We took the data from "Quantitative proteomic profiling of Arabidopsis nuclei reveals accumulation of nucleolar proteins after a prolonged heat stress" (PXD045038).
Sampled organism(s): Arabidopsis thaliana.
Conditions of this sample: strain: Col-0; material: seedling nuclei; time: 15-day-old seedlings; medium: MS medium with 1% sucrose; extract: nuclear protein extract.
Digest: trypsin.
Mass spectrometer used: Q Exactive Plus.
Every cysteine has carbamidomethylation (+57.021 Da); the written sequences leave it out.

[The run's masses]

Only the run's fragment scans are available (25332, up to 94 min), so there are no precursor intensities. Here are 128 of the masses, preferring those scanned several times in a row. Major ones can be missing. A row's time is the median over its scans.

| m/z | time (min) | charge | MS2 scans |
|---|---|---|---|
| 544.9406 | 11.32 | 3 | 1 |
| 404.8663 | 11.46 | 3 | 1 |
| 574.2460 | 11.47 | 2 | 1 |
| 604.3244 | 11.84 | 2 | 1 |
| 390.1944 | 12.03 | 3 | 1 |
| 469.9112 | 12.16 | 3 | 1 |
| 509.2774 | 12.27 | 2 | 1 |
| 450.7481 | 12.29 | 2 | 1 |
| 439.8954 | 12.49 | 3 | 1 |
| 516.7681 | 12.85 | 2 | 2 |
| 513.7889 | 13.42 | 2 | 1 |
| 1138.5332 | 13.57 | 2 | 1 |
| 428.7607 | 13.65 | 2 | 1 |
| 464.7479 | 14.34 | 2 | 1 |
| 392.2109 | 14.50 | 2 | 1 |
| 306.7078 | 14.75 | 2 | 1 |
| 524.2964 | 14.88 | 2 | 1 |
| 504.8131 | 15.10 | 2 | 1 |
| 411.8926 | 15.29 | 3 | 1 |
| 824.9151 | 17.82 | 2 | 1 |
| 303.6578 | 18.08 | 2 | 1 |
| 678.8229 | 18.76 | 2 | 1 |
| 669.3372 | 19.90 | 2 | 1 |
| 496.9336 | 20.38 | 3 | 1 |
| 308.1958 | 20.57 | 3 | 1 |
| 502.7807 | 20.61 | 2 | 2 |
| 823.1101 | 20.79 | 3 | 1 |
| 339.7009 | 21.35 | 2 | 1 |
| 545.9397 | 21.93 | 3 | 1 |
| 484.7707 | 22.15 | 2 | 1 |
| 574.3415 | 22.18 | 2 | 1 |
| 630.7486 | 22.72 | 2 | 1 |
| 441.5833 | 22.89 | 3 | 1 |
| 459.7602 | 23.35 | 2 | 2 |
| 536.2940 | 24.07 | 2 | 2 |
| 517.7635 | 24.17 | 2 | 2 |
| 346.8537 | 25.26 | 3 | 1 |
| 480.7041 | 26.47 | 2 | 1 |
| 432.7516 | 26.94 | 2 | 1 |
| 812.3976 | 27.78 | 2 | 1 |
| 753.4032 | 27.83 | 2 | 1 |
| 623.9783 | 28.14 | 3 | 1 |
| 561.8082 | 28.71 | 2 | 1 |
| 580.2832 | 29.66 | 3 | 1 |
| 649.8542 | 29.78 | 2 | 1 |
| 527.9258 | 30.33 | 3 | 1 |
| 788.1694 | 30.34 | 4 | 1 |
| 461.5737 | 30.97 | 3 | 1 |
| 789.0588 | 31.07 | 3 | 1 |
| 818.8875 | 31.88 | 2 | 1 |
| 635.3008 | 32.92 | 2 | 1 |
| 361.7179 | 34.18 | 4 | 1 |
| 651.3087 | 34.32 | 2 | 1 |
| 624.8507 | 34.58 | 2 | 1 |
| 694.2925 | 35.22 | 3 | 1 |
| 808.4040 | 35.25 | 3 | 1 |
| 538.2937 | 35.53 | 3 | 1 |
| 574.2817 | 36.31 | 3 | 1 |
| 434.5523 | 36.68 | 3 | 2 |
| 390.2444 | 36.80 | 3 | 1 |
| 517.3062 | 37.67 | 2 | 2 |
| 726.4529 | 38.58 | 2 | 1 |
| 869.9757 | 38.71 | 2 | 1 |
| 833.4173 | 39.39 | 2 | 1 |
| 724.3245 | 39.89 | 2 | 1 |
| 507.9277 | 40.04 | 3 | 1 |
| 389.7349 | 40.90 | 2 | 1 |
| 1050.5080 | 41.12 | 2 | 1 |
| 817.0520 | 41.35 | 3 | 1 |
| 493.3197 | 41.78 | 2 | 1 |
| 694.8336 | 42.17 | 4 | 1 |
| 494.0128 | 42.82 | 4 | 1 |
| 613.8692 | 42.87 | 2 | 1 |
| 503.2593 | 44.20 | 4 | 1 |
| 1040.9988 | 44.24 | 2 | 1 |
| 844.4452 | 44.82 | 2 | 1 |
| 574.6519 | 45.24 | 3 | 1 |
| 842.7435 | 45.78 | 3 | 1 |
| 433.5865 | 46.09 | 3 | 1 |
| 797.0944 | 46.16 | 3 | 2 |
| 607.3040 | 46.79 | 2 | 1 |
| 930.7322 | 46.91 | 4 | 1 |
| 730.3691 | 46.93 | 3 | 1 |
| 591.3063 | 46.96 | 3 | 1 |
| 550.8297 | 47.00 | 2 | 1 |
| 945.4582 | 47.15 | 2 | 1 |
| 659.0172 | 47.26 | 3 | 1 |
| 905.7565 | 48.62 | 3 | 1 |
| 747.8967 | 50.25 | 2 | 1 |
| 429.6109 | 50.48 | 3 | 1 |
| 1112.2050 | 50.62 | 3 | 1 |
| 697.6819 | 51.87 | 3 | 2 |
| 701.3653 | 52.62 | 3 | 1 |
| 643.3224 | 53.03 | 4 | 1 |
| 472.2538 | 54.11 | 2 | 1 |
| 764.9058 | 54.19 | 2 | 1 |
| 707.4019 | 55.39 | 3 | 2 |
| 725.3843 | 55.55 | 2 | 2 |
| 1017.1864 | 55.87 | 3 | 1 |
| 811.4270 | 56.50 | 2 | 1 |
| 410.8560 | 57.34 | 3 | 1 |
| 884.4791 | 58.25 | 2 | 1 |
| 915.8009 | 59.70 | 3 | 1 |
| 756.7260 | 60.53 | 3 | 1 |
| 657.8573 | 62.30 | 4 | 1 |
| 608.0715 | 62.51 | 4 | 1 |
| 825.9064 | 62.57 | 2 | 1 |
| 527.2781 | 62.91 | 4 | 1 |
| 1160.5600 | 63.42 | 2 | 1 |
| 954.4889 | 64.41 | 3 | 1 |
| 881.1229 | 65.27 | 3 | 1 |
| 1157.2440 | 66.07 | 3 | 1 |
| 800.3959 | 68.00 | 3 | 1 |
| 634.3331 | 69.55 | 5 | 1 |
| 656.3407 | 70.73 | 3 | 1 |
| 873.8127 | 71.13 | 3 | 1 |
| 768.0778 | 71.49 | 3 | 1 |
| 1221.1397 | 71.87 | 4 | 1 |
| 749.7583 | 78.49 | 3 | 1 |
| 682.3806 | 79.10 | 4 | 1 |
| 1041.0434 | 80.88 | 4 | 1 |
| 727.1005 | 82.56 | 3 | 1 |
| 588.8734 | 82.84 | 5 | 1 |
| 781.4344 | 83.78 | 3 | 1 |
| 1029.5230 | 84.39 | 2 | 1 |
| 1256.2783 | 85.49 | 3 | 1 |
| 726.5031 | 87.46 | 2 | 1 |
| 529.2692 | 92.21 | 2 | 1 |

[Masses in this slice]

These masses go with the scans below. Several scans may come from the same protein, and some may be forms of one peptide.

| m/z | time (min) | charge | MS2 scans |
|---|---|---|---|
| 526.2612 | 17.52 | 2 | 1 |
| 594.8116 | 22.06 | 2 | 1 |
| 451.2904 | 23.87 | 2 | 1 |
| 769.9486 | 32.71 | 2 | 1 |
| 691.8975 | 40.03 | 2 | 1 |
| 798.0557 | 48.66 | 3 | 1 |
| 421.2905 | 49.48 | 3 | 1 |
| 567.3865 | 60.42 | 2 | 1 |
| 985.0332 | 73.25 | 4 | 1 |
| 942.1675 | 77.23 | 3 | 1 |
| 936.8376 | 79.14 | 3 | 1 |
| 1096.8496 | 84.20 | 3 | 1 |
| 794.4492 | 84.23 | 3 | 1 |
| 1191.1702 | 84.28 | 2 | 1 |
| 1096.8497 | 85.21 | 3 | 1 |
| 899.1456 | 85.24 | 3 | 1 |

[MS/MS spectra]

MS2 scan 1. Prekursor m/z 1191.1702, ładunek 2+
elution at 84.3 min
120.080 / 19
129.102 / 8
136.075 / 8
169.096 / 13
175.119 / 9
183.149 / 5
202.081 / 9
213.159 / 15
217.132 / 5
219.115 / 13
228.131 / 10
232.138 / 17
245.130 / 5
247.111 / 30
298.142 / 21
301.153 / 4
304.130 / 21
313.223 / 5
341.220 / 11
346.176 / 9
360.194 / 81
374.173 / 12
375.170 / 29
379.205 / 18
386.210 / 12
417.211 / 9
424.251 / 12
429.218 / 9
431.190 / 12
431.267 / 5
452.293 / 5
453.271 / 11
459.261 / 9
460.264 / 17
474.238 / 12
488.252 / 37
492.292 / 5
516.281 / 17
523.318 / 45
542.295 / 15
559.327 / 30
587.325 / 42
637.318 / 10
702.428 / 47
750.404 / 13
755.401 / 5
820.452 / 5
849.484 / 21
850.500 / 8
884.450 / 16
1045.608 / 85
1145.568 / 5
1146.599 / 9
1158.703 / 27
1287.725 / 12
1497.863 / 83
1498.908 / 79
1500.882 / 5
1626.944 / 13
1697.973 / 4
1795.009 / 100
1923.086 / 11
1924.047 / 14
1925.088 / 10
Candidate peptides:
* LVM[Oxidation]VGAPAEPLELPVFPLIFGR | 99%
Fragment matches:
mz,ion
175.119,y1
232.138,y2
379.205,y3
492.292,y4
702.428,y6
849.484,y7
1045.608,y9
1158.703,y10
1287.725,y11
1497.863,y13
1626.944,y14
1697.973,y15
1795.009,y16
1923.086,y18
213.159,b2
360.194,b3
459.261,b4
516.281,b5
587.325,b6
755.401,b8
884.450,b9
820.452,b9-CH4SO
431.267,a4
559.327,a6
169.096,internal AP
217.132,internal FP-CO
219.115,internal VM[Oxidation]-CO
228.131,internal VGA
245.130,internal FP
247.111,internal VM[Oxidation]
304.130,internal M[Oxidation]VG
346.176,internal VM[Oxidation]V
375.170,internal M[Oxidation]VGA
453.271,internal PLEL
637.318,internal PAEPLE
120.080,imm(F)

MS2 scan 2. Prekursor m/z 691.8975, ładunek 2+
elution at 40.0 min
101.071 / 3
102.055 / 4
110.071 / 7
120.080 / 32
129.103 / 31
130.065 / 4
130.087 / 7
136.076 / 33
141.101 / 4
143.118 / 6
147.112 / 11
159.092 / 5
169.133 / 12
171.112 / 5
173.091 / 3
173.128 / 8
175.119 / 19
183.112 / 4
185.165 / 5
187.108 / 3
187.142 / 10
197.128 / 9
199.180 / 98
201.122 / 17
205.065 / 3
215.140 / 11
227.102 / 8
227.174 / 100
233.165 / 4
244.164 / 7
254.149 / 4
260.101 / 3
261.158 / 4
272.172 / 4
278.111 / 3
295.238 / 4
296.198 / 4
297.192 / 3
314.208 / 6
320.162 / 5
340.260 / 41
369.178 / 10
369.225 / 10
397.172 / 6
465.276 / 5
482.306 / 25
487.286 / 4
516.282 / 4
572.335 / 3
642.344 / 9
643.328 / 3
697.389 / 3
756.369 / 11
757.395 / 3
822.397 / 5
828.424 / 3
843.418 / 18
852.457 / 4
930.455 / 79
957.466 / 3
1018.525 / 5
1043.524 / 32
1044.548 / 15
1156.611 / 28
Candidate peptides:
* LILISSNCPPLR | 99%
Fragment matches:
mz,ion
175.119,y1
482.306,y4
642.344,y5
756.369,y6
843.418,y7
930.455,y8
1043.524,y9
1156.611,y10
227.174,b2
340.260,b3
465.276,y4-NH3
199.180,a2
173.128,internal IS-CO
183.112,internal IS-H2O
201.122,internal IS
296.198,internal LIS-H2O
314.208,internal LIS

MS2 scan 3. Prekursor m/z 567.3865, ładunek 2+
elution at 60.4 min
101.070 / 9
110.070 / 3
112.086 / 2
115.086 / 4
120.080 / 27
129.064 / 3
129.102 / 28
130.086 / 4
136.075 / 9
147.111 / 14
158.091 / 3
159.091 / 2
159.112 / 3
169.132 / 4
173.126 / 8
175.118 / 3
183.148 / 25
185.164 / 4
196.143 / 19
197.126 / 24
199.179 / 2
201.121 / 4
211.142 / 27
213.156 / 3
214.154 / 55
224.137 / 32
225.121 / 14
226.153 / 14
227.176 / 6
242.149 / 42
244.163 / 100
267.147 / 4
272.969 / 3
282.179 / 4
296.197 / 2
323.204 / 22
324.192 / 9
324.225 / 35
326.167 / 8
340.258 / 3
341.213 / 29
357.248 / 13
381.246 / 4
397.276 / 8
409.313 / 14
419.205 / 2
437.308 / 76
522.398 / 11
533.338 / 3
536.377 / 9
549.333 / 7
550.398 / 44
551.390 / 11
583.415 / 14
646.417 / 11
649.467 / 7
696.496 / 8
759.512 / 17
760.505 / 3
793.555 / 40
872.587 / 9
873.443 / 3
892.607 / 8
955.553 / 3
Candidate peptides:
* QLVPLLLIPK | 99%
Fragment matches:
mz,ion
147.111,y1
244.163,y2
357.248,y3
583.415,y5
696.496,y6
793.555,y7
397.276,y7++
892.607,y8
242.149,b2
341.213,b3
129.102,y1-H2O
130.086,y1-NH3
226.153,y2-H2O
224.137,b2-H2O
225.121,b2-NH3
323.204,b3-H2O
324.192,b3-NH3
533.338,b5-H2O
646.417,b6-H2O
759.512,b7-H2O
760.505,b7-NH3
872.587,b8-H2O
101.070,a1
214.154,a2
169.132,internal VP-CO
183.148,internal PL-CO
185.164,internal LV-CO
197.126,internal VP
199.179,internal LL-CO
211.142,internal PL
213.156,internal LV
227.176,internal LL
324.225,internal PLL
340.258,internal LLL
437.308,internal PLLL

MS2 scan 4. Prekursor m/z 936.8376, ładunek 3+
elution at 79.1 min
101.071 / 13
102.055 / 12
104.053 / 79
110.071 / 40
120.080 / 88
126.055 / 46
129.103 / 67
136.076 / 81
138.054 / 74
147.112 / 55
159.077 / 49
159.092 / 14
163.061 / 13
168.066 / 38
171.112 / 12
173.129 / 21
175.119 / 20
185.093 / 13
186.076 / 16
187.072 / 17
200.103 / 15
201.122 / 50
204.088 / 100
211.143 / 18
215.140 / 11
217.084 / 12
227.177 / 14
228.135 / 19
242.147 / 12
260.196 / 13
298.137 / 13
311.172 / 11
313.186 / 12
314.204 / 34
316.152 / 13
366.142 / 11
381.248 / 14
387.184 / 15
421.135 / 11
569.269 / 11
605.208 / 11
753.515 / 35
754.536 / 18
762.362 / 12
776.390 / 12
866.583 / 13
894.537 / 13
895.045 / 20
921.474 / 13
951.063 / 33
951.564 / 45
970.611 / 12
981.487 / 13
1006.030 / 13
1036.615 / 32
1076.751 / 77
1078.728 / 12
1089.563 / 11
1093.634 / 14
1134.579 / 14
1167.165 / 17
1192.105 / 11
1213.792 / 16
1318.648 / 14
Candidate peptides:
* DAMGTM[Oxidation]DGIIDTVSATHPLLPLLGLLK | 80%
* DAM[Oxidation]GTMDGIIDTVSATHPLLPLLGLLK | 10%
The fragments leave the site open.
Fragment matches for the leading candidate:
mz,ion
147.112,y1
260.196,y2
753.515,y7
1076.751,y10
1213.792,y11
894.537,y17++
951.063,y18++
1093.634,y21++
1167.165,y22++
187.072,b2
129.103,y1-H2O
605.208,b6-H2O
159.077,a2
298.137,internal DTV-H2O
316.152,internal DTV
381.248,internal PLLG
421.135,internal GTM[Oxidation]D
104.053,imm(M)
110.071,imm(H)
895.045,y17++ isotope
951.564,y18++ isotope

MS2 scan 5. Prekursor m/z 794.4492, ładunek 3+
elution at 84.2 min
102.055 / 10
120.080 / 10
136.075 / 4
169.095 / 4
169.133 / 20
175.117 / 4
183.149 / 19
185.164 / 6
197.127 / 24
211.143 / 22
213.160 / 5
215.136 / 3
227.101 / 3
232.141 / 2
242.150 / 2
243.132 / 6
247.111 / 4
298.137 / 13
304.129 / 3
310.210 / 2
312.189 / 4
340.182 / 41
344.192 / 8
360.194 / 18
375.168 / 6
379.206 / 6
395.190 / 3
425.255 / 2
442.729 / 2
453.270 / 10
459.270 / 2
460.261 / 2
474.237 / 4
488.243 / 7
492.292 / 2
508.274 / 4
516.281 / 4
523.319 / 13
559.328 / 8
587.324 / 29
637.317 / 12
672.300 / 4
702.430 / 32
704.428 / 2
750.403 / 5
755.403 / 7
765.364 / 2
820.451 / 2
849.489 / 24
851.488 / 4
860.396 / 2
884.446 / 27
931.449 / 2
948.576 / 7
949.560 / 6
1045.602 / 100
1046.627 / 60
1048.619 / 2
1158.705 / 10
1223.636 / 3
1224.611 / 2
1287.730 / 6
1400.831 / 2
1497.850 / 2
Same neutral mass as scan 1, at another charge and at about the same time. Recurring here: that scan's y2, y3, y4, y6, y7, y9, y10 and y11.
Candidate peptides:
* LVM[Oxidation]VGAPAEPLELPVFPLIFGR | 99%
Fragment matches:
mz,ion
175.117,y1
232.141,y2
379.206,y3
492.292,y4
702.430,y6
849.489,y7
425.255,y7++
948.576,y8
1045.602,y9
523.319,y9++
1158.705,y10
1287.730,y11
1400.831,y12
213.160,b2
360.194,b3
459.270,b4
516.281,b5
587.324,b6
755.403,b8
884.446,b9
1223.636,b12
820.451,b9-CH4SO
185.164,a2
559.328,a6
169.095,internal AP
169.133,internal PV-CO
183.149,internal PL-CO
197.127,internal PV
211.143,internal PL
227.101,internal EP
243.132,internal LE
247.111,internal VM[Oxidation]
298.137,internal PAE
310.210,internal LPV
375.168,internal M[Oxidation]VGA
395.190,internal PAEP
453.270,internal PLEL
508.274,internal PAEPL
637.317,internal PAEPLE
102.055,imm(E)
120.080,imm(F)

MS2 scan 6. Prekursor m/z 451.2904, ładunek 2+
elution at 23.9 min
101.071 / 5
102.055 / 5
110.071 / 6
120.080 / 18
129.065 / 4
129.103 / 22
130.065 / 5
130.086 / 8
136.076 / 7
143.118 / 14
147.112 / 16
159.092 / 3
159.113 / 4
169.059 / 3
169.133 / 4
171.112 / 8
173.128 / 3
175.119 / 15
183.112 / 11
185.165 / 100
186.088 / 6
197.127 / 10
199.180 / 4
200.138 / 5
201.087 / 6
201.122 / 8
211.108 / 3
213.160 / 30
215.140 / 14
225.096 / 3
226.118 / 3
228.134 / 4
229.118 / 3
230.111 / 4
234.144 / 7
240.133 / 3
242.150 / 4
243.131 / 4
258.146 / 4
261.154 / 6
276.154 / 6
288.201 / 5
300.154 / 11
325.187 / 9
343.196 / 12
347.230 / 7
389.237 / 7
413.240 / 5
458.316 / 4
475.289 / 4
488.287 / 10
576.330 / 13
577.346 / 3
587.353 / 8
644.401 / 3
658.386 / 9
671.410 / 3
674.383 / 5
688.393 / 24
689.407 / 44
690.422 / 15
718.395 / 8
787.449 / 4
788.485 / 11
Candidate peptides:
* IVLTQISK | 99%
Fragment matches:
mz,ion
147.112,y1
234.144,y2
347.230,y3
475.289,y4
576.330,y5
689.407,y6
788.485,y7
213.160,b2
129.103,y1-H2O
130.086,y1-NH3
671.410,y6-H2O
185.165,a2
325.187,internal LTQ-H2O
343.196,internal LTQ
101.071,imm(Q)

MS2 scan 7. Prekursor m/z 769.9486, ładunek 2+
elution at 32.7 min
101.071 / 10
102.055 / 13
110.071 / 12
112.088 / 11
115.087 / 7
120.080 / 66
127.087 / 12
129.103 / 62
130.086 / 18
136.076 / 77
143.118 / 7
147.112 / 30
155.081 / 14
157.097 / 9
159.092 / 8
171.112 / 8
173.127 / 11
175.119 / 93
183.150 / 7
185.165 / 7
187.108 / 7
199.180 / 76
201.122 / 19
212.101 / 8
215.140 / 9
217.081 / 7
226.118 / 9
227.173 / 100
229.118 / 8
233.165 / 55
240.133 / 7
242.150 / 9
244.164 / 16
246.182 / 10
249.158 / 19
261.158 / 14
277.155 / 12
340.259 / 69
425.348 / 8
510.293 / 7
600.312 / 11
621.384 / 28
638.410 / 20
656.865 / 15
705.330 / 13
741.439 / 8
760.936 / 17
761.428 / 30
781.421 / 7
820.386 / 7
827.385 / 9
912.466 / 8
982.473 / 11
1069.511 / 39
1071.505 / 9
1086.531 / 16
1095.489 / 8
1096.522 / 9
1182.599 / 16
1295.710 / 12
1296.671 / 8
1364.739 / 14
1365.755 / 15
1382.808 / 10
Compared with scan 2, the neutral mass is about 156.10 Da heavier. Recurring here: that scan's b2, b3 and y1. Shifted by that mass: scan 2's y4 to 638.410 (y5 here), y6 to 912.466 (y7 here).
Candidate peptides:
* LILISSNCPPLRR | 99%
Fragment matches:
mz,ion
175.119,y1
638.410,y5
912.466,y7
1086.531,y9
600.312,y10++
656.865,y11++
227.173,b2
340.259,b3
741.439,b7
1364.739,b12
621.384,y5-NH3
781.421,y6-NH3
982.473,y8-NH3
1069.511,y9-NH3
1182.599,y10-NH3
1295.710,y11-NH3
199.180,a2
760.936,precursor-H2O++
761.428,precursor-NH3++
173.127,internal IS-CO
201.122,internal IS

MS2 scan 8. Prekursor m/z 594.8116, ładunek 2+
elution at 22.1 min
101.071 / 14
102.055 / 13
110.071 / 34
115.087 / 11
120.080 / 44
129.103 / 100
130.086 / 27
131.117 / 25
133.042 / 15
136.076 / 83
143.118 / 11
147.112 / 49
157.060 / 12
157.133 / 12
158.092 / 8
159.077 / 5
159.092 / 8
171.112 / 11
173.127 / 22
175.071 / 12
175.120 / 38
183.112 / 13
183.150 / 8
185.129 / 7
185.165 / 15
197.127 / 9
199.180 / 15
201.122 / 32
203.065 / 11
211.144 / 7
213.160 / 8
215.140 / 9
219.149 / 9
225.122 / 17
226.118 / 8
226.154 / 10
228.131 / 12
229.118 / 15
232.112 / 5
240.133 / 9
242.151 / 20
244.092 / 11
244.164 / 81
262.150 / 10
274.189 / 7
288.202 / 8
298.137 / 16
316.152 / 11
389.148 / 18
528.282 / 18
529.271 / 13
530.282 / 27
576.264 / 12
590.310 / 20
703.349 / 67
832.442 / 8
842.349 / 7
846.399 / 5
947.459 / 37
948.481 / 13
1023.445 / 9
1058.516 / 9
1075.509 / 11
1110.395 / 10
Candidate peptides:
* IQDEISNLEK | 99%
Fragment matches:
mz,ion
147.112,y1
590.310,y5
832.442,y7
947.459,y8
1075.509,y9
242.151,b2
129.103,y1-H2O
130.086,y1-NH3
1058.516,y9-NH3
529.271,y9-H2O++
225.122,b2-NH3
101.071,imm(Q)
102.055,imm(E)

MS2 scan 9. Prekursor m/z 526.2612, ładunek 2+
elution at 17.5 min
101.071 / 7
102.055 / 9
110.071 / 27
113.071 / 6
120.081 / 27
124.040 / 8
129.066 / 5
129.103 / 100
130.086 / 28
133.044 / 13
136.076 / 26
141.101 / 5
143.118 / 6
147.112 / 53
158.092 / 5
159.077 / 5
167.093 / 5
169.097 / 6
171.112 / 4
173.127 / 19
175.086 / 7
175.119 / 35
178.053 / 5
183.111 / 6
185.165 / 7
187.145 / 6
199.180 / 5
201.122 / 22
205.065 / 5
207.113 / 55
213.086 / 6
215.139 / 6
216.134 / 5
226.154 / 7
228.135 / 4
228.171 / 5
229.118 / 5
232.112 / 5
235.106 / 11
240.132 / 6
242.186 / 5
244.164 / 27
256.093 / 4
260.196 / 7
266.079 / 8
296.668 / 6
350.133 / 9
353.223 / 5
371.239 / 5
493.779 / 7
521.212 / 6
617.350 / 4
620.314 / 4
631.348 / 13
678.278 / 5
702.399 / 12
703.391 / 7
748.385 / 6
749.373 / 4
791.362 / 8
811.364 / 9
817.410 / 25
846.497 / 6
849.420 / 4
Candidate peptides:
* SFDASLQQR | 99%
Fragment matches:
mz,ion
175.119,y1
631.348,y5
702.399,y6
817.410,y7
235.106,b2
350.133,b3
158.092,y1-NH3
207.113,a2
101.071,imm(Q)
120.081,imm(F)

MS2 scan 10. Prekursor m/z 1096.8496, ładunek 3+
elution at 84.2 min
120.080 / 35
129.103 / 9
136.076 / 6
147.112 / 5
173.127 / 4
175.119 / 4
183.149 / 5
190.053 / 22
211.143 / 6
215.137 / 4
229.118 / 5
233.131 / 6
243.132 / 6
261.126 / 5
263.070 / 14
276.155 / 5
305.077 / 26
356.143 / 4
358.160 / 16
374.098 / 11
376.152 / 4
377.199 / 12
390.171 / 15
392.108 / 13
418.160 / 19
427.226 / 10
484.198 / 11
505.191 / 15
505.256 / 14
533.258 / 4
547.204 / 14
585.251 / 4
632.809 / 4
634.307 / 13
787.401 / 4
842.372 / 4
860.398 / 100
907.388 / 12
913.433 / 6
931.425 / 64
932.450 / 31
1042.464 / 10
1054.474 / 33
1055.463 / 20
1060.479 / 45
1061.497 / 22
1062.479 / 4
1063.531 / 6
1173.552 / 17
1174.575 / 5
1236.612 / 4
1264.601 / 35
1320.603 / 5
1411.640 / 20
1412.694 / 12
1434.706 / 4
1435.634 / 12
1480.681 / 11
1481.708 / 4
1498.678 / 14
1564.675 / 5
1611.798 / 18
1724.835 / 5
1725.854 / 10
Candidate peptides:
* [Acetyl]-M[Oxidation]DLEFGRFPIFSILEDM[Oxidation]LEAPEEQTEK | 99%
Fragment matches:
mz,ion
147.112,y1
276.155,y2
377.199,y3
505.256,y4
634.307,y5
860.398,y7
931.425,y8
1060.479,y9
1173.552,y10
1320.603,y11
1435.634,y12
1564.675,y13
190.053,b1
305.077,b2
418.160,b3
547.204,b4
907.388,b7
1054.474,b8
1264.601,b10
632.809,b10++
1498.678,b12
1611.798,b13
129.103,y1-H2O
913.433,y8-H2O
1042.464,y9-H2O
1434.706,b12-CH4SO
1480.681,b12-H2O
390.171,a3
1236.612,a10
183.149,internal PI-CO
211.143,internal PI
215.137,internal LE-CO
229.118,internal DL
233.131,internal M[Oxidation]L-CO
243.132,internal LE
261.126,internal M[Oxidation]L
263.070,internal DM[Oxidation]
356.143,internal PEE
358.160,internal DLE
374.098,internal EDM[Oxidation]-H2O
376.152,internal DM[Oxidation]L
392.108,internal EDM[Oxidation]
505.191,internal LEDM[Oxidation]
585.251,internal PEEQT
120.080,imm(F)

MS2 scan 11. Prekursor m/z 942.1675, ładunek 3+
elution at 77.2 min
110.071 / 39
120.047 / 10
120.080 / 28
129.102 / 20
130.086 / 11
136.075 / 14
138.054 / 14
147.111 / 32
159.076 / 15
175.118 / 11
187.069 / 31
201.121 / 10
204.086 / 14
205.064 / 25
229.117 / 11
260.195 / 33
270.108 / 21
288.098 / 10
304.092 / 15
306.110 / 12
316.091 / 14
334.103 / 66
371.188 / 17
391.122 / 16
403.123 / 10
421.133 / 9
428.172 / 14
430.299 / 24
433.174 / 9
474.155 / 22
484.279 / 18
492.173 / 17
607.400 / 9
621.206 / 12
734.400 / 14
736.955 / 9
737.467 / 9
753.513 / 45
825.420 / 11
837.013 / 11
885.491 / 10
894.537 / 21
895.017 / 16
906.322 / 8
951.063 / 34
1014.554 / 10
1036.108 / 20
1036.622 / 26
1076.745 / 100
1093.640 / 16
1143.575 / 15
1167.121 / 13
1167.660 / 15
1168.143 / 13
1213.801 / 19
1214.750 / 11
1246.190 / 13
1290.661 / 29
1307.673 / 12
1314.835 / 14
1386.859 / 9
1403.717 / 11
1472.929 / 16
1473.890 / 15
Candidate peptides:
* DAM[Oxidation]GTM[Oxidation]DGIIDTVSATHPLLPLLGLLK | 99%
Fragment matches:
mz,ion
147.111,y1
260.195,y2
430.299,y4
753.513,y7
1076.745,y10
1213.801,y11
607.400,y11++
1314.835,y12
1472.929,y14
736.955,y14++
837.013,y16++
894.537,y17++
951.063,y18++
1036.108,y20++
1093.640,y21++
1246.190,y24++
187.069,b2
334.103,b3
391.122,b4
492.173,b5
129.102,y1-H2O
130.086,y1-NH3
270.108,b3-CH4SO
316.091,b3-H2O
428.172,b5-CH4SO
474.155,b5-H2O
621.206,b6-H2O
906.322,b9-H2O
159.076,a2
306.110,a3
201.121,internal TV
205.064,internal M[Oxidation]G
229.117,internal ID
421.133,internal GTM[Oxidation]D
433.174,internal M[Oxidation]DGI
110.071,imm(H)

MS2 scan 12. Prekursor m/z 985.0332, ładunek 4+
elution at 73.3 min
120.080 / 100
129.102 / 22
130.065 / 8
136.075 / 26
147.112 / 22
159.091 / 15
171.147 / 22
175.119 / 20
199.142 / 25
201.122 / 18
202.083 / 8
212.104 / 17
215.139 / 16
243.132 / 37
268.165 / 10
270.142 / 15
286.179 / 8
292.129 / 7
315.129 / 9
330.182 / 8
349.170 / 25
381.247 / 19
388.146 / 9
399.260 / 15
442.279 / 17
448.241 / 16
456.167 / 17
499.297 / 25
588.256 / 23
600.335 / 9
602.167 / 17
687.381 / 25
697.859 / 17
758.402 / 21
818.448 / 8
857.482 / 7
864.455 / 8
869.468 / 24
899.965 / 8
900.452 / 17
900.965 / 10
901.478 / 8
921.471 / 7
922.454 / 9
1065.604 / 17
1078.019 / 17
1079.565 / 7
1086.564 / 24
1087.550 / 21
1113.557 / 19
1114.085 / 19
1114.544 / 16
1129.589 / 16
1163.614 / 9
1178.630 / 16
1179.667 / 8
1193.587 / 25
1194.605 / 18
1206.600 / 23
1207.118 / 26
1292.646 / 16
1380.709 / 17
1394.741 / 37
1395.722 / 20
Candidate peptides:
* VVSIVNQEPVLFSLSVAENIAYGLPNEHVSKDDIIK | 90%
Fragment matches:
mz,ion
147.112,y1
818.448,y7
1394.741,y12
697.859,y12++
864.455,y15++
899.965,y16++
1113.557,y20++
1206.600,y22++
199.142,b2
286.179,b3
399.260,b4
869.468,b8
1065.604,b10
129.102,y1-H2O
268.165,b3-H2O
381.247,b4-H2O
1395.722,b13-NH3
171.147,a2
292.129,internal AYG
315.129,internal AEN
120.080,imm(F)
136.075,imm(Y)

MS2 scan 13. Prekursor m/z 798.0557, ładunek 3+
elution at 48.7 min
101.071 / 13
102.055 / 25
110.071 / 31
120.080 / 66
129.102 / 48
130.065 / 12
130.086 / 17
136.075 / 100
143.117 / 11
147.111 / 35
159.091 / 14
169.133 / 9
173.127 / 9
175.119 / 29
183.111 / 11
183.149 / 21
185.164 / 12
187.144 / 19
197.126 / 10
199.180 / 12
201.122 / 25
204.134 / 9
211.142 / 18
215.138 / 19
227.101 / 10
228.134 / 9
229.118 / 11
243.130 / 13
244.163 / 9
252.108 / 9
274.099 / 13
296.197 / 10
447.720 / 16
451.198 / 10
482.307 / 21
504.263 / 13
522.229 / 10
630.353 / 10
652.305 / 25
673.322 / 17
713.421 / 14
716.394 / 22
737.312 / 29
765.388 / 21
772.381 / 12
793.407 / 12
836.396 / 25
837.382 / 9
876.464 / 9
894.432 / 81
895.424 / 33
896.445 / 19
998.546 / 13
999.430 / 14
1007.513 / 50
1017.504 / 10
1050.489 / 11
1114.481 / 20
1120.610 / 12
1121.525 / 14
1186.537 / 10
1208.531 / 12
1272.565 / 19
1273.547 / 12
Candidate peptides:
* HNITADIELISADYVNTAM[Oxidation]ER | 99%
Fragment matches:
mz,ion
175.119,y1
451.198,y3
522.229,y4
737.312,y6
836.396,y7
1114.481,y9
1272.565,y11
252.108,b2
652.305,b6
765.388,b7
894.432,b8
447.720,b8++
1007.513,b9
504.263,b9++
1120.610,b10
673.322,y6-CH4SO
1050.489,y9-CH4SO
1121.525,y10-CH4SO
102.055,imm(E)
110.071,imm(H)
136.075,imm(Y)

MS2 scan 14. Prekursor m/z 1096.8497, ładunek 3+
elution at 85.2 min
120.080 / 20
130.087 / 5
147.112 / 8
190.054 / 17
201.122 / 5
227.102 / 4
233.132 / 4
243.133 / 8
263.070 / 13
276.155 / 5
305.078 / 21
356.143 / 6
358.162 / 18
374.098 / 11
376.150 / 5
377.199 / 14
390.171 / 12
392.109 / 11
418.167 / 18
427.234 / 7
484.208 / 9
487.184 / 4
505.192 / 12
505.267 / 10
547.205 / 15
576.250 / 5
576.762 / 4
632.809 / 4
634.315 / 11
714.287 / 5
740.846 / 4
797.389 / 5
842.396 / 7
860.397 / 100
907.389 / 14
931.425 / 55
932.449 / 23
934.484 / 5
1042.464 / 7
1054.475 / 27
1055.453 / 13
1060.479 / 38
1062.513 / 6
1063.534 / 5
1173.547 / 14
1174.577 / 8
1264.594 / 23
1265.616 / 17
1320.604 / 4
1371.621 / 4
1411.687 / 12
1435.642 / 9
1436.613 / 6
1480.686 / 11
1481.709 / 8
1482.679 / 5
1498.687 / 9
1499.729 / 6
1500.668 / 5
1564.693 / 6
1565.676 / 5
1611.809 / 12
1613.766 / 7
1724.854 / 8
Same precursor as scan 10. Recurring here: scan 10's y5, y7, y8, y9, y10, y11, y12 and y13.
Candidate peptides:
* [Acetyl]-M[Oxidation]DLEFGRFPIFSILEDM[Oxidation]LEAPEEQTEK | 99%
Fragment matches:
mz,ion
147.112,y1
276.155,y2
377.199,y3
505.267,y4
634.315,y5
860.397,y7
931.425,y8
1060.479,y9
1173.547,y10
1320.604,y11
1435.642,y12
1564.693,y13
190.054,b1
305.078,b2
418.167,b3
547.205,b4
907.389,b7
1054.475,b8
1264.594,b10
632.809,b10++
1411.687,b11
1498.687,b12
1611.809,b13
1724.854,b14
130.087,y1-NH3
842.396,y7-H2O
1042.464,y9-H2O
1371.621,y12-CH4SO
1500.668,y13-CH4SO
1480.686,b12-H2O
740.846,b12-H2O++
797.389,b13-H2O++
390.171,a3
201.122,internal SI
227.102,internal PE
243.133,internal LE
263.070,internal DM[Oxidation]
356.143,internal PEE
358.162,internal DLE
392.109,internal EDM[Oxidation]
120.080,imm(F)

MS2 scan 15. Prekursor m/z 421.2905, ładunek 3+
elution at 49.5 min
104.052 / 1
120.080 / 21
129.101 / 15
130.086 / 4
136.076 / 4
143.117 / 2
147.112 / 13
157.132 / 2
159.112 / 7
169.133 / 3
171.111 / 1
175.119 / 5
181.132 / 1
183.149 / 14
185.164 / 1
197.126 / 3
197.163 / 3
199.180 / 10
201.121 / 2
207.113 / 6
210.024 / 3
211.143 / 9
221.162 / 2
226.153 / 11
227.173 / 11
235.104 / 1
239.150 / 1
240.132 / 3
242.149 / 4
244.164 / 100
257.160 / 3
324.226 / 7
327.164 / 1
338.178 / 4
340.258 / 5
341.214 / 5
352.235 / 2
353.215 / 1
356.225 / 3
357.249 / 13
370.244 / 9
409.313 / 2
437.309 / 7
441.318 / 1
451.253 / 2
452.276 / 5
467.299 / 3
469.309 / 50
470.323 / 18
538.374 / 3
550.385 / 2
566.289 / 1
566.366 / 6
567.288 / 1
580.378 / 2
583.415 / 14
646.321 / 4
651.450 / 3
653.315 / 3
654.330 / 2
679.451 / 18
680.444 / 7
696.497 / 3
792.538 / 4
Compared with scan 3, the neutral mass is about 128.09 Da heavier. Recurring here: that scan's y1, y2, y3, y5 and y6. Shifted by that mass: that scan's b2 to 370.244 (b3 here), b3 to 469.309 (b4 here).
Candidate peptides:
* KQLVPLLLIPK | 99%
Fragment matches:
mz,ion
147.112,y1
244.164,y2
357.249,y3
583.415,y5
696.497,y6
257.160,b2
370.244,b3
469.309,b4
566.366,b5
679.451,b6
792.538,b7
129.101,y1-H2O
130.086,y1-NH3
239.150,b2-H2O
240.132,b2-NH3
120.080,b2-H2O++
352.235,b3-H2O
353.215,b3-NH3
226.153,b4-H2O++
441.318,a4
651.450,a6
169.133,internal VP-CO
183.149,internal PL-CO
197.126,internal VP
199.180,internal LL-CO
211.143,internal PL
227.173,internal LL
242.149,internal QL
324.226,internal PLL
340.258,internal LLL
437.309,internal PLLL

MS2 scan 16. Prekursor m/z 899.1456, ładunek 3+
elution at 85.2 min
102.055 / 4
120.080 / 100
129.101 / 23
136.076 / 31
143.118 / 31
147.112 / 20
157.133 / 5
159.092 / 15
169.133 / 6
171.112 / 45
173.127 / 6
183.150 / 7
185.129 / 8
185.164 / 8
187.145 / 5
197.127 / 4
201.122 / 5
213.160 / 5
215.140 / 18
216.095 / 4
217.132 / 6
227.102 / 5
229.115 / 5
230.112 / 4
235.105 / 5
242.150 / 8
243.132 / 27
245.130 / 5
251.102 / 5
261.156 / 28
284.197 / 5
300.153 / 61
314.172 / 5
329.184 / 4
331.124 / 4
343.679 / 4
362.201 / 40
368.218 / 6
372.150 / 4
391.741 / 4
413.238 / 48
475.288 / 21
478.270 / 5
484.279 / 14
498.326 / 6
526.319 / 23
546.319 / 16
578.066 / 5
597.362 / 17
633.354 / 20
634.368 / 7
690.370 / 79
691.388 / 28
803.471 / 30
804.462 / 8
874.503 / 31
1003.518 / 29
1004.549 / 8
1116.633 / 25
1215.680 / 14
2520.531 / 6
Candidate peptides:
* GIELIASENFTSFAVIEALGSALTNK | 99%
Fragment matches:
mz,ion
147.112,y1
261.156,y2
362.201,y3
475.288,y4
546.319,y5
633.354,y6
690.370,y7
803.471,y8
874.503,y9
1116.633,y11
1215.680,y12
171.112,b2
300.153,b3
413.238,b4
526.319,b5
597.362,b6
129.101,y1-H2O
143.118,a2
498.326,a5
157.133,internal IA-CO
185.129,internal IA
185.164,internal VI-CO
187.145,internal LT-CO
197.127,internal LT-H2O
213.160,internal VI
215.140,internal LT
216.095,internal TN
235.105,internal SF
242.150,internal ALG
243.132,internal IE
284.197,internal AVI
314.172,internal IEA
331.124,internal SEN
102.055,imm(E)
120.080,imm(F)

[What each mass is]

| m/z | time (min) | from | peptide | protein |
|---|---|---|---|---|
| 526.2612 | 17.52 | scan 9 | SFDASLQQR | At3g28270 |
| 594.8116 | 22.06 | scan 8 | IQDEISNLEK | At3g28270 |
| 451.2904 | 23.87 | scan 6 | IVLTQISK | At3g28270 |
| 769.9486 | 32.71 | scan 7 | LILISSNCPPLRR | RPL30C (or a close relative) |
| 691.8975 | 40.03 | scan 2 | LILISSNCPPLR | RPL30C (or a close relative) |
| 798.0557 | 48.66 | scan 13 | HNITADIELISADYVNTAM[Oxidation]ER | CAD7 (or a close relative) |
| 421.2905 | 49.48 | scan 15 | KQLVPLLLIPK | CEQORH |
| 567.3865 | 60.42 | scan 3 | QLVPLLLIPK | CEQORH |
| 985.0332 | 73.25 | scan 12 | VVSIVNQEPVLFSLSVAENIAYGLPNEHVSKDDIIK | ABCB28 |
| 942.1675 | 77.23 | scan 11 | DAM[Oxidation]GTM[Oxidation]DGIIDTVSATHPLLPLLGLLK | CAD7 |
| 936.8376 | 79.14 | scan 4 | DAMGTM[Oxidation]DGIIDTVSATHPLLPLLGLLK (site uncertain) | CAD7 |
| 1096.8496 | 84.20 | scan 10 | [Acetyl]-M[Oxidation]DLEFGRFPIFSILEDM[Oxidation]LEAPEEQTEK | HSP17.7 |
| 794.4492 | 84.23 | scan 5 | LVM[Oxidation]VGAPAEPLELPVFPLIFGR | CAD7 |
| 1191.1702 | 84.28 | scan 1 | LVM[Oxidation]VGAPAEPLELPVFPLIFGR | CAD7 |
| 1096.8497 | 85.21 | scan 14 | [Acetyl]-M[Oxidation]DLEFGRFPIFSILEDM[Oxidation]LEAPEEQTEK | HSP17.7 |
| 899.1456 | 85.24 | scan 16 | GIELIASENFTSFAVIEALGSALTNK | SHM4 |

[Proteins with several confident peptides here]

- Scans 1, 4, 5, 11 and 13: 3 peptides of Cinnamyl alcohol dehydrogenase 7 (CAD7, Q02971). These scans cover residues 239-265, 270-291 and 315-335 of its 357 residues. 1 of the peptides could also come from a close relative.
- Scans 2 and 7: 2 peptides of Large ribosomal subunit protein eL30x (RPL30C, Q9LSA3). These scans cover residues 45-57 of its 112 residues. Each could also come from a close relative.
- Scans 3 and 15: 2 peptides of Chloroplast envelope quinone oxidoreductase homolog (CEQORH, Q9SV68). These scans cover residues 270-280 of its 329 residues.
- Scans 6, 8 and 9: 3 peptides of UPF0496 protein At3g28270 (At3g28270, Q9LHD9). These scans cover residues 31-39, 198-207 and 331-338 of its 374 residues.